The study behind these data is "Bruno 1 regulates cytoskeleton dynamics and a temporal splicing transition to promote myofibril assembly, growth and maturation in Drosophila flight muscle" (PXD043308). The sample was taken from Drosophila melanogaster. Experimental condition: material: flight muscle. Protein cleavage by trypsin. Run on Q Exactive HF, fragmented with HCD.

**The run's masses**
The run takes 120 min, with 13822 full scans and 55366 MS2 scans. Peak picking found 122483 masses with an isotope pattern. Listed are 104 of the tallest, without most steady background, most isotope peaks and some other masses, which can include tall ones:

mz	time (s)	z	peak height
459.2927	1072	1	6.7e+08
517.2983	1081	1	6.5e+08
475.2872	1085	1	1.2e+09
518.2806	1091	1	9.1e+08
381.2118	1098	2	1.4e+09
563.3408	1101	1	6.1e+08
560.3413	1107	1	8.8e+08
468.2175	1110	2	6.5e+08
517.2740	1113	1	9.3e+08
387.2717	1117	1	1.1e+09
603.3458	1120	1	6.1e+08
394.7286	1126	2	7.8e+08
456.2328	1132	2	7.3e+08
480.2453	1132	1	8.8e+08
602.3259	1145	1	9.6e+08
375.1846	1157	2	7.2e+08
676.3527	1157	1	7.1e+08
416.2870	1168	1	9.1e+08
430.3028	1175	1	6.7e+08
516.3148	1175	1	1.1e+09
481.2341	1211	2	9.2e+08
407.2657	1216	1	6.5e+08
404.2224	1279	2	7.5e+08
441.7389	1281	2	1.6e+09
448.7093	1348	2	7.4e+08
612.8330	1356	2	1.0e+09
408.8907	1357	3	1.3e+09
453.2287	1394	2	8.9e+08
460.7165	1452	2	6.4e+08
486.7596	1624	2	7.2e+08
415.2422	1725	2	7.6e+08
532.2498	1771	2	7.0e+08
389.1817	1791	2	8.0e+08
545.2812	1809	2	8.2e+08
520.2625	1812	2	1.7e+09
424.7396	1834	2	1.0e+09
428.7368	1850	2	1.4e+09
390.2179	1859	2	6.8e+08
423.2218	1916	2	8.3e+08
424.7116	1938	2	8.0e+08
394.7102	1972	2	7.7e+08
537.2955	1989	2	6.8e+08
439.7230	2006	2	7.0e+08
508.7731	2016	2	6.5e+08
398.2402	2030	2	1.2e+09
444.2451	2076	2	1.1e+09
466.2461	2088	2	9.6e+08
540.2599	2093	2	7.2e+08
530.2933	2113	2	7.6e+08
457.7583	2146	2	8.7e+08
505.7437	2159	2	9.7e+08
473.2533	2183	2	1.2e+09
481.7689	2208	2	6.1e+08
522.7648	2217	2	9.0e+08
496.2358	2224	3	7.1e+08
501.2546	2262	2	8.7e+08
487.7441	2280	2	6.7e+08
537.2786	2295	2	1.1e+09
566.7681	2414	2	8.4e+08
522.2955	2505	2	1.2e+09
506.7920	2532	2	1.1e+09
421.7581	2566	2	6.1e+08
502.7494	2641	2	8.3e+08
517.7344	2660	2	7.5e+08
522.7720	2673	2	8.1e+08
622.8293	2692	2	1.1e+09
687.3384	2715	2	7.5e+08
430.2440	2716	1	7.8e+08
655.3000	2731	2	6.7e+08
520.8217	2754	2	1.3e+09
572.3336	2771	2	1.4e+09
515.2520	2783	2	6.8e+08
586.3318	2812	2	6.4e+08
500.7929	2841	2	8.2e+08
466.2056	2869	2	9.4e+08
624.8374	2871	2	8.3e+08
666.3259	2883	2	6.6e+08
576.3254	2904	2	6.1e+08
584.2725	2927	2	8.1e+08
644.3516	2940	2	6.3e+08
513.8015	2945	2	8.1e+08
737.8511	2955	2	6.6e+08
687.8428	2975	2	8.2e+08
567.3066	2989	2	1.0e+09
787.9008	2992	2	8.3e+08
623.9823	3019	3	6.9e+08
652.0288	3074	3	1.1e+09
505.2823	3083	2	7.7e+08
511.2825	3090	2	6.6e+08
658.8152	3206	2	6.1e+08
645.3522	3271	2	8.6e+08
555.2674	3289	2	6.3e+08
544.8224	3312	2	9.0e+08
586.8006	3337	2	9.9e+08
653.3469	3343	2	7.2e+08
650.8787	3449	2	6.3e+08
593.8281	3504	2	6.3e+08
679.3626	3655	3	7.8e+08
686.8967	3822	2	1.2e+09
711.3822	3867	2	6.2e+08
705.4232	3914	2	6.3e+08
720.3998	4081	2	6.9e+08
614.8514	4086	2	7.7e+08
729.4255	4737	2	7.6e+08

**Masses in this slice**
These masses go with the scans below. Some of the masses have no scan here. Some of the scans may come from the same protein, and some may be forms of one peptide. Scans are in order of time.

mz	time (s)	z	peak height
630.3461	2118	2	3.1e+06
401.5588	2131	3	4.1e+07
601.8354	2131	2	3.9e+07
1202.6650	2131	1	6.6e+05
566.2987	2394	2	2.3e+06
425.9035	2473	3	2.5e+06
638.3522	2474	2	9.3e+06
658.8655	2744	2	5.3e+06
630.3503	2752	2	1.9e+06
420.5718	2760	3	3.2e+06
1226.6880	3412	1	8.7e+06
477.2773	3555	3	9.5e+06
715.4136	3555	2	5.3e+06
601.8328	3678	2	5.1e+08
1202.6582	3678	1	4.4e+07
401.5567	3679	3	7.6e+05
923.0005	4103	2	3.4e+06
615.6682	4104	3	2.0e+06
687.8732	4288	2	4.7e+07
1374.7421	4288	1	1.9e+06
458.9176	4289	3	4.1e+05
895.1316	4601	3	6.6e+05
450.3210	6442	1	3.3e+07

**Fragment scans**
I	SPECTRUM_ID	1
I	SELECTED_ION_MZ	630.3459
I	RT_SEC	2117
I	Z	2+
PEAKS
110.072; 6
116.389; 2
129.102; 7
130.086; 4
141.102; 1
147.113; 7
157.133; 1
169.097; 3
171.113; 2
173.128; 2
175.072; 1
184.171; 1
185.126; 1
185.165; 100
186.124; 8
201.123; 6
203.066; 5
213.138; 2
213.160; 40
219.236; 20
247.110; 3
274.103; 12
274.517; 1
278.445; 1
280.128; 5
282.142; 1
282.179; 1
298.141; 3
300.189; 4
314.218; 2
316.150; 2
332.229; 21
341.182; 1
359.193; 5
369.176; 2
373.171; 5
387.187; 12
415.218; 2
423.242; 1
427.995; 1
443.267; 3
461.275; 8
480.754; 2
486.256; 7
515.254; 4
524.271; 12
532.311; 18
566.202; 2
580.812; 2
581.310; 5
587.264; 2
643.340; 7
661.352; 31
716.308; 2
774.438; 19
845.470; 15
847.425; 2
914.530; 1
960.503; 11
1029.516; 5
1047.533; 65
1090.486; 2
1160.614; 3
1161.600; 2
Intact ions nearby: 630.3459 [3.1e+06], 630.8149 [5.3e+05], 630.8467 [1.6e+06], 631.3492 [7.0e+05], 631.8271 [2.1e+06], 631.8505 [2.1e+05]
Peptide call: VLSDAIEAEK(+57.02)K
Assignment confidence: 0.75
Next best: none in contention
Marked peaks: 129.10: y1-18 | 130.09: y1-17 | 147.11: y1 | 173.13: internal-LS-28 | 175.07: internal-SD-28 | 185.17: a2 | 201.12: internal-LS | 203.07: internal-SD | 213.16: b2 | 274.10: internal-SDA | 282.18: b3-18 | 298.14: internal-LSD-18 | 300.19: b3 | 314.22: y2-18 | 316.15: internal-LSD | 332.23: y2 | 387.19: internal-LSDA | 415.22: b4 | 423.24: y7^2 | 443.27: y3-18 | 461.28: y3 | 480.75: y8^2 | 486.26: b5 | 524.27: y9^2 | 532.31: y4 | 580.81: y10^2 | 643.34: y5-18 | 661.35: y5 | 774.44: y6 | 845.47: y7 | 960.50: y8 | 1029.52: y9-18 | 1047.53: y9 | 1160.61: y10

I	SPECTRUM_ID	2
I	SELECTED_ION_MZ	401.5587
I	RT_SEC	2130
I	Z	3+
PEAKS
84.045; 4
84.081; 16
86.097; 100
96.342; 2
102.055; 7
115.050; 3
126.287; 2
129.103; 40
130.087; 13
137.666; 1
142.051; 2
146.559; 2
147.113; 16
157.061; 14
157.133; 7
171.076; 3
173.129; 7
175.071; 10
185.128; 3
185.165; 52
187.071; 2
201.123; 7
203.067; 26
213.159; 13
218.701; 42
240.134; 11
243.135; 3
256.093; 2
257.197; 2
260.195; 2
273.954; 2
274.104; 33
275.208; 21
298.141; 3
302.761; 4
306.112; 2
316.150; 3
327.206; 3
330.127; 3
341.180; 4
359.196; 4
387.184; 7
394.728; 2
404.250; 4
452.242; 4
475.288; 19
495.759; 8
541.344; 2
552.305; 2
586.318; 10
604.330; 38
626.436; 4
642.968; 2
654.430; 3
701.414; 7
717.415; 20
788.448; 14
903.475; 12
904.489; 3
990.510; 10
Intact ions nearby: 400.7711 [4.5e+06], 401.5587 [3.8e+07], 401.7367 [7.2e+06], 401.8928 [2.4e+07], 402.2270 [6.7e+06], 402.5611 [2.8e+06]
Peptide call: VLSDAIEAEKK
Assignment confidence: 0.99
Next best: none in contention
Marked peaks: 84.05: immonium E-18 | 84.08: immonium K-17 | 86.10: immonium L/I | 102.06: immonium E | 129.10: y1-18 | 130.09: y1-17 | 147.11: y1 | 157.13: internal-AI-28 | 173.13: internal-LS-28 | 175.07: internal-SD-28 | 185.13: internal-AI | 185.17: a2 | 187.07: internal-DA | 201.12: internal-LS | 203.07: internal-SD | 213.16: b2 | 243.14: internal-IE | 256.09: internal-SDA-18 | 257.20: y2-18 | 274.10: internal-SDA | 275.21: y2 | 298.14: internal-LSD-18 | 316.15: internal-LSD | 330.13: internal-EAE | 387.18: internal-LSDA | 394.73: y7^2 | 404.25: y3 | 452.24: y8^2 | 475.29: y4 | 495.76: y9^2 | 552.31: y10^2 | 586.32: y5-18 | 604.33: y5 | 717.42: y6 | 788.45: y7 | 903.48: y8 | 990.51: y9

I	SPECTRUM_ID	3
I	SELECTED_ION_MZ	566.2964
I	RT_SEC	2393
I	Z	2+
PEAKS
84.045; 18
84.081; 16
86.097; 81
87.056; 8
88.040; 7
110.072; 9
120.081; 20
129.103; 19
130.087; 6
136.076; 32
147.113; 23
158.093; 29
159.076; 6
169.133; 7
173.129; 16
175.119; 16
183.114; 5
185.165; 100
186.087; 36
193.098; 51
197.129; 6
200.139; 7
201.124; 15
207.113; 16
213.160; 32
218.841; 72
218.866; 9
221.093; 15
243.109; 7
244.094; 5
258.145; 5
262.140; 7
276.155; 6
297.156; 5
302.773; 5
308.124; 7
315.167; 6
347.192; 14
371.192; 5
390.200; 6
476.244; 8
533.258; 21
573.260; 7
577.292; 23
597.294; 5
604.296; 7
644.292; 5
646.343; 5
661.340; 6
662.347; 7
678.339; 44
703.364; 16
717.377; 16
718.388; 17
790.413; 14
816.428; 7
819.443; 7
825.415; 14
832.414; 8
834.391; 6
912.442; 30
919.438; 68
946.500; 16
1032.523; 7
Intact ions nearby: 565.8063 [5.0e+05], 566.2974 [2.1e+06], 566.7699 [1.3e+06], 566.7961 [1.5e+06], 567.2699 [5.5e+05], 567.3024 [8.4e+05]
Compared with scan 2, the neutral mass is about 71.08 Da lighter. The peaks in common include scan 2's b2 and y1. Moved by the same mass: that scan's y5 to 533.26 (y4 here), y6 to 646.34 (y5 here), y7 to 717.38 (y6 here), y8 to 832.41 (y7 here), y9 to 919.44 (y8 here).
Peptide call: VLSDAIE(+57.02)AEK
Assignment confidence: 0.75
Next best: none in contention
Marked peaks: 84.05: immonium E-18 | 84.08: immonium K-17 | 86.10: immonium L/I | 88.04: immonium D | 129.10: y1-18 | 130.09: y1-17 | 147.11: y1 | 185.17: a2 | 213.16: b2 | 258.15: y2-18 | 276.16: y2 | 347.19: y3 | 371.19: internal-AIE(+57.02) | 533.26: y4 | 646.34: y5 | 717.38: y6 | 832.41: y7 | 919.44: y8 | 1032.52: y9

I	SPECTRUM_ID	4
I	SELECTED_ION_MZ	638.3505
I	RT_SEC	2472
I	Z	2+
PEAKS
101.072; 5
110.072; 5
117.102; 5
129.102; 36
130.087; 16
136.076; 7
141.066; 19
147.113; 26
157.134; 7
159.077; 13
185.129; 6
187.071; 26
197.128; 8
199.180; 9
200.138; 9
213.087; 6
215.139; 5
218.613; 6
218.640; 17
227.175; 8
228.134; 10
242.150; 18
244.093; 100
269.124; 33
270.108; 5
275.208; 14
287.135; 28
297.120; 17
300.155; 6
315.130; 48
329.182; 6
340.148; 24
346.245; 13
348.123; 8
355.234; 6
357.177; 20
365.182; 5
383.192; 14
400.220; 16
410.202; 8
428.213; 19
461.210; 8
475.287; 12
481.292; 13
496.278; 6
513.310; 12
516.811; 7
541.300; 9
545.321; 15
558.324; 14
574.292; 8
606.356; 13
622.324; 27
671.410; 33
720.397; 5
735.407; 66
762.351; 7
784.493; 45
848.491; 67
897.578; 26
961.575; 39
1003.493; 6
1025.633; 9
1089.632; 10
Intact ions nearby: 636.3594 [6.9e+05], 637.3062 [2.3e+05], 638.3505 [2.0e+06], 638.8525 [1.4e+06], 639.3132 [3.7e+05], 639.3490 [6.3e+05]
Peptide call: ADGALLLM(+15.99)EAKK
Assignment confidence: 0.99
Next best: none in contention
Marked peaks: 129.10: y1-18 | 130.09: y1-17 | 147.11: y1 | 157.13: internal-AL-28 | 159.08: a2 | 185.13: internal-AL | 187.07: b2 | 199.18: internal-LL-28 | 200.14: internal-AK | 227.18: internal-LL | 242.15: internal-GAL | 244.09: b3 | 275.21: y2 | 287.14: a4 | 297.12: b4-18 | 315.13: b4 | 329.18: internal-EAK | 346.25: y3 | 348.12: internal-M(+15.99)EA | 355.23: internal-GALL | 357.18: internal-DGAL | 400.22: a5 | 410.20: b5-18 | 428.21: b5 | 475.29: y4 | 481.29: y8^2 | 516.81: y9^2 | 541.30: b6 | 545.32: y10^2 | 558.32: y5-64 | 606.36: p-64^2 | 622.32: y5 | 671.41: y6-64 | 735.41: y6 | 784.49: y7-64 | 848.49: y7 | 897.58: y8-64 | 961.58: y8 | 1025.63: y10-64 | 1089.63: y10

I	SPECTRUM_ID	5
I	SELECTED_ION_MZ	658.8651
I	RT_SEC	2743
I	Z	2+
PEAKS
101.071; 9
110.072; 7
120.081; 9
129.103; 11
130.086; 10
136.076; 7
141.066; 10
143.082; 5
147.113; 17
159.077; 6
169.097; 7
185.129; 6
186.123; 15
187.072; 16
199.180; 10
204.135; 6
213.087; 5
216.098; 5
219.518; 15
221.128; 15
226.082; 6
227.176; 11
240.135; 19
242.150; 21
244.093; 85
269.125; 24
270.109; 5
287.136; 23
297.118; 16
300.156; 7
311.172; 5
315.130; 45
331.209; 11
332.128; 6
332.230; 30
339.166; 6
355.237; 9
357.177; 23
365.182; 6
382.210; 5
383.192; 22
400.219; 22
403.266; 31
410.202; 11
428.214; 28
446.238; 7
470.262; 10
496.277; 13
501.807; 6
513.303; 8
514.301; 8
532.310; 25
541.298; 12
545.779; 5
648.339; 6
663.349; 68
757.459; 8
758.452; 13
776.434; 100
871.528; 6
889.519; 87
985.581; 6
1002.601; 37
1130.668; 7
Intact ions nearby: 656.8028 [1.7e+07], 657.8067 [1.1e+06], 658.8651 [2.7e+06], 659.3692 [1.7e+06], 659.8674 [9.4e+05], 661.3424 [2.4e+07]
Against scan 4, this peptide measures about 41.03 Da heavier. Recurring here: scan 4's b2, b3, b4, b5, b6 and y1. Moved by the same mass, divided by the ion's charge: scan 4's y5 to 663.35, y6 to 776.43, y7 to 889.52, y8 to 1002.60, y8^2 to 501.81.
Peptide call: ADGALLLMEAK(+57.02)K
Assignment confidence: 0.75
Next best: none in contention
Marked peaks: 129.10: y1-18 | 130.09: y1-17 | 147.11: y1 | 159.08: a2 | 185.13: internal-AL | 187.07: b2 | 199.18: internal-LL-28 | 216.10: a3 | 226.08: b3-18 | 227.18: internal-LL | 242.15: internal-GAL | 244.09: b3 | 287.14: a4 | 297.12: b4-18 | 315.13: b4 | 332.13: internal-MEA | 332.23: y2 | 355.24: internal-GALL | 357.18: internal-DGAL | 400.22: a5 | 403.27: y3 | 410.20: b5-18 | 428.21: b5 | 501.81: y8^2 | 513.30: a6 | 514.30: y4-18 | 532.31: y4 | 541.30: b6 | 663.35: y5 | 776.43: y6 | 889.52: y7 | 985.58: y8-17 | 1002.60: y8 | 1130.67: y10

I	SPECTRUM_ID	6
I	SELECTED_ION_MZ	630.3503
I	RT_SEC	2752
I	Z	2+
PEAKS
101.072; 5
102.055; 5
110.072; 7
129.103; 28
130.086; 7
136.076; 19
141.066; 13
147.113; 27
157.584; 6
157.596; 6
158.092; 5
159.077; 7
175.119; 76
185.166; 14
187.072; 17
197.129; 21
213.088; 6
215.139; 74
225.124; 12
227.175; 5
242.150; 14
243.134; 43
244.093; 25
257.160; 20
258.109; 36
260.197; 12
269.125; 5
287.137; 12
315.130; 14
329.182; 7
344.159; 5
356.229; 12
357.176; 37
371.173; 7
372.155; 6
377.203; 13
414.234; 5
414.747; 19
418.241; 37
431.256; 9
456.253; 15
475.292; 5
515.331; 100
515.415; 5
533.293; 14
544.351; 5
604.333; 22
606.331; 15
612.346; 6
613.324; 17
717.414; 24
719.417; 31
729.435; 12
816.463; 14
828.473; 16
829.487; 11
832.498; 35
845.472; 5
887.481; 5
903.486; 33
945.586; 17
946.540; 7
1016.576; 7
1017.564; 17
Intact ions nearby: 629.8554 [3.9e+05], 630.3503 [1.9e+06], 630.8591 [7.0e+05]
Compared with scan 4, the neutral mass is about 16.00 Da lighter. Recurring here: scan 4's b2, b3, b4, y1 and y4. Moved by the same mass: scan 4's y5 to 606.33, y6 to 719.42, y7 to 832.50, y8 to 945.59.
Peptide call: ADGALLLMEAKK
Assignment confidence: 0.90
Next best: none in contention
Marked peaks: 102.06: immonium E | 129.10: y1-18 | 130.09: y1-17 | 147.11: y1 | 159.08: a2 | 187.07: b2 | 244.09: b3 | 287.14: a4 | 315.13: b4 | 475.29: y4 | 606.33: y5 | 719.42: y6 | 832.50: y7 | 945.59: y8
Looks chimeric with: ELATQIAGVTEK, charge 2, m/z 630.35; its peaks: 243.13: b2 | 377.20: y3 | 533.29: y5 | 604.33: y6 | 717.41: y7 | 845.47: y8 | 1017.56: y10

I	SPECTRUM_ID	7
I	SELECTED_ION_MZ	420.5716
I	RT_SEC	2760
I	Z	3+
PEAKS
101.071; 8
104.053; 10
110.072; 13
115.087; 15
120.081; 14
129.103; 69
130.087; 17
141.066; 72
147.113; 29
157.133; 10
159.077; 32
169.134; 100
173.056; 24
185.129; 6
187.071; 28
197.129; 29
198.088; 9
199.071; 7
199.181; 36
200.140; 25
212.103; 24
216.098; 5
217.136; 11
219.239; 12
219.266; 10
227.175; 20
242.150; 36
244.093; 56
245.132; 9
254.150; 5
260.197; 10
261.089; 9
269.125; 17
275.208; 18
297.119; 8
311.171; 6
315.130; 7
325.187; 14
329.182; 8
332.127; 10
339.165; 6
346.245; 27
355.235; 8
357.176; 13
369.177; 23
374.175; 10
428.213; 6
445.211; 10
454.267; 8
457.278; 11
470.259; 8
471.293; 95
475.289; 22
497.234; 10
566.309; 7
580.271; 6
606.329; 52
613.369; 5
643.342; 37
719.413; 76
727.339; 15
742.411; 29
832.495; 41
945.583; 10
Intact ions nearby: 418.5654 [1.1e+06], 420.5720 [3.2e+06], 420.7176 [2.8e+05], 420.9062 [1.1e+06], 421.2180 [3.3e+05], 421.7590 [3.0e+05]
Same neutral mass as scan 6, in a different charge state and at about the same time. Recurring here: that scan's b3, b4, y1, y4, y5, y6, y7 and y8.
Peptide call: ADGALLLMEAKK
Assignment confidence: 0.99
Next best: none in contention
Marked peaks: 104.05: immonium M | 129.10: y1-18 | 130.09: y1-17 | 147.11: y1 | 159.08: a2 | 187.07: b2 | 216.10: a3 | 242.15: internal-GAL | 244.09: b3 | 275.21: y2 | 297.12: b4-18 | 311.17: internal-EAK-18 | 315.13: b4 | 329.18: internal-EAK | 332.13: internal-MEA | 346.25: y3 | 355.24: internal-GALL | 357.18: internal-DGAL | 374.18: internal-LME | 428.21: b5 | 445.21: internal-LMEA | 457.28: y4-18 | 475.29: y4 | 606.33: y5 | 719.41: y6 | 832.50: y7 | 945.58: y8

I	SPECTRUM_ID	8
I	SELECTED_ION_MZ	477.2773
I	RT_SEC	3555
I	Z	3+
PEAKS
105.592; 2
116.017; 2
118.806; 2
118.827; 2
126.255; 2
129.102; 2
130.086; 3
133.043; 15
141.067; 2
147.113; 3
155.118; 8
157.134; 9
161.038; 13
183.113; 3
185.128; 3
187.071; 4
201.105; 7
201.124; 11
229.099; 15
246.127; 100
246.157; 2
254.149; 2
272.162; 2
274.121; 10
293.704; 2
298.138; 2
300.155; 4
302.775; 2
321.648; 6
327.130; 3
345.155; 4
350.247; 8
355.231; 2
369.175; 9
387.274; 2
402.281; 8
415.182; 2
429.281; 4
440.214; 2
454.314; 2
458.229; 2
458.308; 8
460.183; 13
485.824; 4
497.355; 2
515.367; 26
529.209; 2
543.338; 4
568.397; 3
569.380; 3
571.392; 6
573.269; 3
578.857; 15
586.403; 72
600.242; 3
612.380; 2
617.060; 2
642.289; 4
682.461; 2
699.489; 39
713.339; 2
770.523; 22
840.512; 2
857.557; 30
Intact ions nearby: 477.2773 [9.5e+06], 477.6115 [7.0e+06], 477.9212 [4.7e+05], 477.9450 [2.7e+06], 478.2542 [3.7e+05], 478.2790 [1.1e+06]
Peptide call: C(+57.02)IADLSALALRVK
Assignment confidence: 0.99
Next best: none in contention
Marked peaks: 129.10: y1-18 | 130.09: y1-17 | 133.04: a1 | 147.11: y1 | 157.13: internal-IA-28 | 183.11: internal-LS-18 | 185.13: internal-IA | 187.07: internal-AD | 201.12: internal-LS | 246.13: a2 | 254.15: internal-LSA-18 | 272.16: internal-LSA | 274.12: b2 | 293.70: y5^2 | 300.16: internal-IAD | 345.16: b3 | 350.25: y6^2 | 402.28: y3 | 429.28: y8^2 | 454.31: internal-LALR | 460.18: b4 | 485.82: y9^2 | 497.36: y4-18 | 515.37: y4 | 543.34: y10^2 | 569.38: y5-17 | 573.27: b5 | 578.86: y11^2 | 586.40: y5 | 642.29: b6-18 | 682.46: y6-17 | 699.49: y6 | 770.52: y7 | 857.56: y8

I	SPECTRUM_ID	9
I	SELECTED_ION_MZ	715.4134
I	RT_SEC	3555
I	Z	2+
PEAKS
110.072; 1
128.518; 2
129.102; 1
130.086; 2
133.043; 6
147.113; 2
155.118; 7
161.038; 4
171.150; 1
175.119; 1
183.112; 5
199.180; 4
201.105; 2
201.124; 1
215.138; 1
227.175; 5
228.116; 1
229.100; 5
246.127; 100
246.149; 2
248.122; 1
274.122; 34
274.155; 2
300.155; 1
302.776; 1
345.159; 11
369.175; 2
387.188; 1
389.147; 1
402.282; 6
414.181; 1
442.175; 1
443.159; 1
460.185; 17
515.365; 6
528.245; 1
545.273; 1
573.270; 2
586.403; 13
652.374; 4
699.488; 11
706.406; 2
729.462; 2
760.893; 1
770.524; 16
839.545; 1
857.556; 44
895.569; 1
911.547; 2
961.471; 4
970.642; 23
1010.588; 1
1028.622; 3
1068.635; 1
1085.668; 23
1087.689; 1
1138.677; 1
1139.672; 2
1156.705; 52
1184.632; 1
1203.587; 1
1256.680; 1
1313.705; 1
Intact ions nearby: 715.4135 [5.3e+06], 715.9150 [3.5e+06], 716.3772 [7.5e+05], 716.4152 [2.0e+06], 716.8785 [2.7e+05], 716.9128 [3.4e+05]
The same neutral mass as scan 8, in a different charge state and at about the same time. The peaks in common include scan 8's b5, y1, y3, y4, y5, y6, y7 and y8.
Peptide call: C(+57.02)IADLSALALRVK
Assignment confidence: 0.99
Next best: none in contention
Marked peaks: 129.10: y1-18 | 130.09: y1-17 | 133.04: a1 | 147.11: y1 | 183.11: internal-LS-18 | 201.12: internal-LS | 246.13: a2 | 274.12: b2 | 300.16: internal-IAD | 345.16: b3 | 387.19: internal-ADLS | 402.28: y3 | 442.18: b4-18 | 460.19: b4 | 515.37: y4 | 545.27: a5 | 573.27: b5 | 586.40: y5 | 699.49: y6 | 706.41: p-18^2 | 770.52: y7 | 839.55: y8-18 | 857.56: y8 | 970.64: y9 | 1068.64: y10-17 | 1085.67: y10 | 1139.67: y11-17 | 1156.71: y11

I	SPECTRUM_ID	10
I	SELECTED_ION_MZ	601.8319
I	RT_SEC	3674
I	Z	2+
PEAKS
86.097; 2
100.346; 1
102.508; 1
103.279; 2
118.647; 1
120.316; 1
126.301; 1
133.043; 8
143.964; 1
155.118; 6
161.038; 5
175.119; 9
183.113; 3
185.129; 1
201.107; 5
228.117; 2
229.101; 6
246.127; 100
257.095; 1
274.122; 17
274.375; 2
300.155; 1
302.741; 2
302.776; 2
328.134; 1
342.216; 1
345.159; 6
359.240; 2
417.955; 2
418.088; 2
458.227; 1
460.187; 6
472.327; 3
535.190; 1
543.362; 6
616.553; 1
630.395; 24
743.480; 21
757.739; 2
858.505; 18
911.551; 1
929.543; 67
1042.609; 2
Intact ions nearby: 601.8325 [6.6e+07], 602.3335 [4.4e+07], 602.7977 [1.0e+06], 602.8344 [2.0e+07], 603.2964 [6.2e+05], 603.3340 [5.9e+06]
Against scan 8, the neutral mass is about 227.16 Da lighter. Shared peaks include scan 8's b2, b3 and b4. Moved by the same mass: scan 8's y3 to 175.12 (y1 here), y5 to 359.24 (y3 here), y6 to 472.33 (y4 here), y7 to 543.36 (y5 here), y8 to 630.40 (y6 here).
Peptide call: C(+57.02)IADLSALALR
Assignment confidence: 0.99
Next best: none in contention
Marked peaks: 86.10: immonium L/I | 133.04: a1 | 175.12: y1 | 185.13: internal-IA | 246.13: a2 | 274.12: b2 | 300.16: internal-IAD | 342.22: y3-17 | 345.16: b3 | 359.24: y3 | 460.19: b4 | 472.33: y4 | 543.36: y5 | 630.40: y6 | 743.48: y7 | 858.51: y8 | 929.54: y9

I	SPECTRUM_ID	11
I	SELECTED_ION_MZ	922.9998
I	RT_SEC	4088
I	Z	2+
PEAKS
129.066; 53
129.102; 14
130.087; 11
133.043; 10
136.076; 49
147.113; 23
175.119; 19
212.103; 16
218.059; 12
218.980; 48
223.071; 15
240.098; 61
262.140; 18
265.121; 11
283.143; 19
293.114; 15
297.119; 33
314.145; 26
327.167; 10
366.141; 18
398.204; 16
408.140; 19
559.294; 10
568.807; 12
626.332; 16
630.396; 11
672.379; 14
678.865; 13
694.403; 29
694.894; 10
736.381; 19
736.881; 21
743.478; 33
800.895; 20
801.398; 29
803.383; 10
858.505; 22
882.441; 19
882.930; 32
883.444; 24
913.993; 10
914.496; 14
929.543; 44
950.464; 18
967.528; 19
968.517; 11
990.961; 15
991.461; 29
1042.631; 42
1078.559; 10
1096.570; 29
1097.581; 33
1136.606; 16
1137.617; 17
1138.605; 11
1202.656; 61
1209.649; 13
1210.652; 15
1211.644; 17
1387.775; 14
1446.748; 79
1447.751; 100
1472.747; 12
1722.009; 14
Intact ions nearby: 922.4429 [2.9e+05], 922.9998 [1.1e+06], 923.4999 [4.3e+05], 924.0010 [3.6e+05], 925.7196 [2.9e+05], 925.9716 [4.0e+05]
Against scan 10, the neutral mass is about 642.34 Da heavier. Recurring here: that scan's y1, y6, y7, y8 and y9.
Peptide call: ETLNK(+57.02)C(+57.02)IADLSALALR
Assignment confidence: 0.90
Next best: none in contention
Marked peaks: 133.04: immonium C(cam) | 175.12: y1 | 630.40: y6 | 743.48: y7 | 858.51: y8 | 913.99: p-18^2 | 914.50: p-18^2 isotope | 929.54: y9 | 1042.63: y10 | 1202.66: y11 | 1387.78: y12

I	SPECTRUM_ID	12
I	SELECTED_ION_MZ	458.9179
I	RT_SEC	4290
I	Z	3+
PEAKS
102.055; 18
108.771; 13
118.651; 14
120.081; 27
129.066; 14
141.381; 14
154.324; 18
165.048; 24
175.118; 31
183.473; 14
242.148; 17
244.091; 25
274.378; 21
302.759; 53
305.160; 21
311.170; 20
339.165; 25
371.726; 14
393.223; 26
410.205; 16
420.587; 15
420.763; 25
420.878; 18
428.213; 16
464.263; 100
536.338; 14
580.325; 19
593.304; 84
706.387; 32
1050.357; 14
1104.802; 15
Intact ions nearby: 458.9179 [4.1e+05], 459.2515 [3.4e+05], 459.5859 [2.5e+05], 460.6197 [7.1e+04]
Peptide call: ENIALQLEAAFR
Assignment confidence: 0.99
Next best: none in contention
Marked peaks: 102.06: a1 | 120.08: immonium F | 175.12: y1 | 242.15: internal-LQ | 244.09: b2 | 305.16: y2-17 | 339.17: b3-18 | 393.22: y3 | 410.21: b4-18 | 428.21: b4 | 464.26: y4 | 593.30: y5 | 706.39: y6

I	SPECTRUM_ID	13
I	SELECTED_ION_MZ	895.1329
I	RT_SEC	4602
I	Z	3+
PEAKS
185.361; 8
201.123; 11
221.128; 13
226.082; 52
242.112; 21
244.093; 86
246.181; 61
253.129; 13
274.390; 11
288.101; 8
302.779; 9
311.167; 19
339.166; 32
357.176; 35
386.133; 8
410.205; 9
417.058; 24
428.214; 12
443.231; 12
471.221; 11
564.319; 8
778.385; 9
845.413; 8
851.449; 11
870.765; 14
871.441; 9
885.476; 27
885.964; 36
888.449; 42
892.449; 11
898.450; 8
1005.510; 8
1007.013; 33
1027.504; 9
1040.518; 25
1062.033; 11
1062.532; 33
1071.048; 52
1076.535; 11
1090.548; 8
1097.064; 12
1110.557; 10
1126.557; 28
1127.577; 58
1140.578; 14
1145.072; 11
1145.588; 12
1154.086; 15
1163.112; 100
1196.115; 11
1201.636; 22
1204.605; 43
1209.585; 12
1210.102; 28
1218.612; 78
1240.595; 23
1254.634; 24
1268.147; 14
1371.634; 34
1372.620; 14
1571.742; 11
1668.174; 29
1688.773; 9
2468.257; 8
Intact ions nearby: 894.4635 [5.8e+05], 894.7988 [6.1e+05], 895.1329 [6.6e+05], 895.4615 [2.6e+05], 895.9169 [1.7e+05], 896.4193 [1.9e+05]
Peptide call: ENIALQLEAAFRERAMNVYSEVK selected as M+2
Assignment confidence: 0.99
Next best: none in contention
Marked peaks: 226.08: b2-18 | 244.09: b2 | 246.18: y2 | 339.17: b3-18 | 357.18: b3 | 410.21: b4-18 | 428.21: b4 | 851.45: y22^3 | 885.96: y15^2 | 888.45: p-18^3 | 1007.01: y17^2 | 1040.52: y9 | 1062.03: y18-18^2 | 1062.53: y18-17^2 | 1071.05: y18^2 | 1110.56: b19^2 | 1127.58: y19^2 | 1145.07: b20-18^2 | 1145.59: b20-17^2 | 1154.09: b20^2 | 1163.11: y20^2 | 1209.59: b21-18^2 | 1210.10: b21-17^2 | 1218.61: b21^2 | 1268.15: b22^2

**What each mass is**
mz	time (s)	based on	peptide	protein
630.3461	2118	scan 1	VLSDAIEAEK(+57.02)K (uncertain)	ATPsynB, if the peptide is right
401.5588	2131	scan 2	VLSDAIEAEKK	ATPsynB
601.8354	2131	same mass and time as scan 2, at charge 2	VLSDAIEAEKK	ATPsynB
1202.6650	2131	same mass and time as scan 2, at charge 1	VLSDAIEAEKK	ATPsynB
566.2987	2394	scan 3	VLSDAIE(+57.02)AEK (uncertain)	ATPsynB, if the peptide is right
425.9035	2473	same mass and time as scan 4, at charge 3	ADGALLLM(+15.99)EAKK	ATPsynB
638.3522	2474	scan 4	ADGALLLM(+15.99)EAKK	ATPsynB
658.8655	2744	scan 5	ADGALLLMEAK(+57.02)K (uncertain)	ATPsynB, if the peptide is right
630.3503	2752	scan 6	ADGALLLMEAKK	ATPsynB
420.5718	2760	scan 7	ADGALLLMEAKK	ATPsynB
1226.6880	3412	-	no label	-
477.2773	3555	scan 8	C(+57.02)IADLSALALRVK	ATPsynB
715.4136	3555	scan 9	C(+57.02)IADLSALALRVK	ATPsynB
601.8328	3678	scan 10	C(+57.02)IADLSALALR	ATPsynB
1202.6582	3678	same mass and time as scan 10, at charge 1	C(+57.02)IADLSALALR	ATPsynB
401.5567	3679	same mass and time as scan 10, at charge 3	C(+57.02)IADLSALALR	ATPsynB
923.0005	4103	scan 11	ETLNK(+57.02)C(+57.02)IADLSALALR	ATPsynB
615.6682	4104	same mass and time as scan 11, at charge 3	ETLNK(+57.02)C(+57.02)IADLSALALR	ATPsynB
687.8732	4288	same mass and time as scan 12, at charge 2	ENIALQLEAAFR	ATPsynB
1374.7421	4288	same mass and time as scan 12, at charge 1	ENIALQLEAAFR	ATPsynB
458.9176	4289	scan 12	ENIALQLEAAFR	ATPsynB
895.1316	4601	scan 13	ENIALQLEAAFRERAMNVYSEVK selected as M+2	ATPsynB
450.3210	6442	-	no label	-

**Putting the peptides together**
- Scans 2, 4, 6, 7, 8, 9, 10, 11, 12 and 13: 7 peptides of ATP synthase subunit b, mitochondrial (ATPsynB, Q94516). These scans cover residues 135-145, 150-184 and 224-241 of its 243 residues. Scans 1, 3 and 5 may belong here too.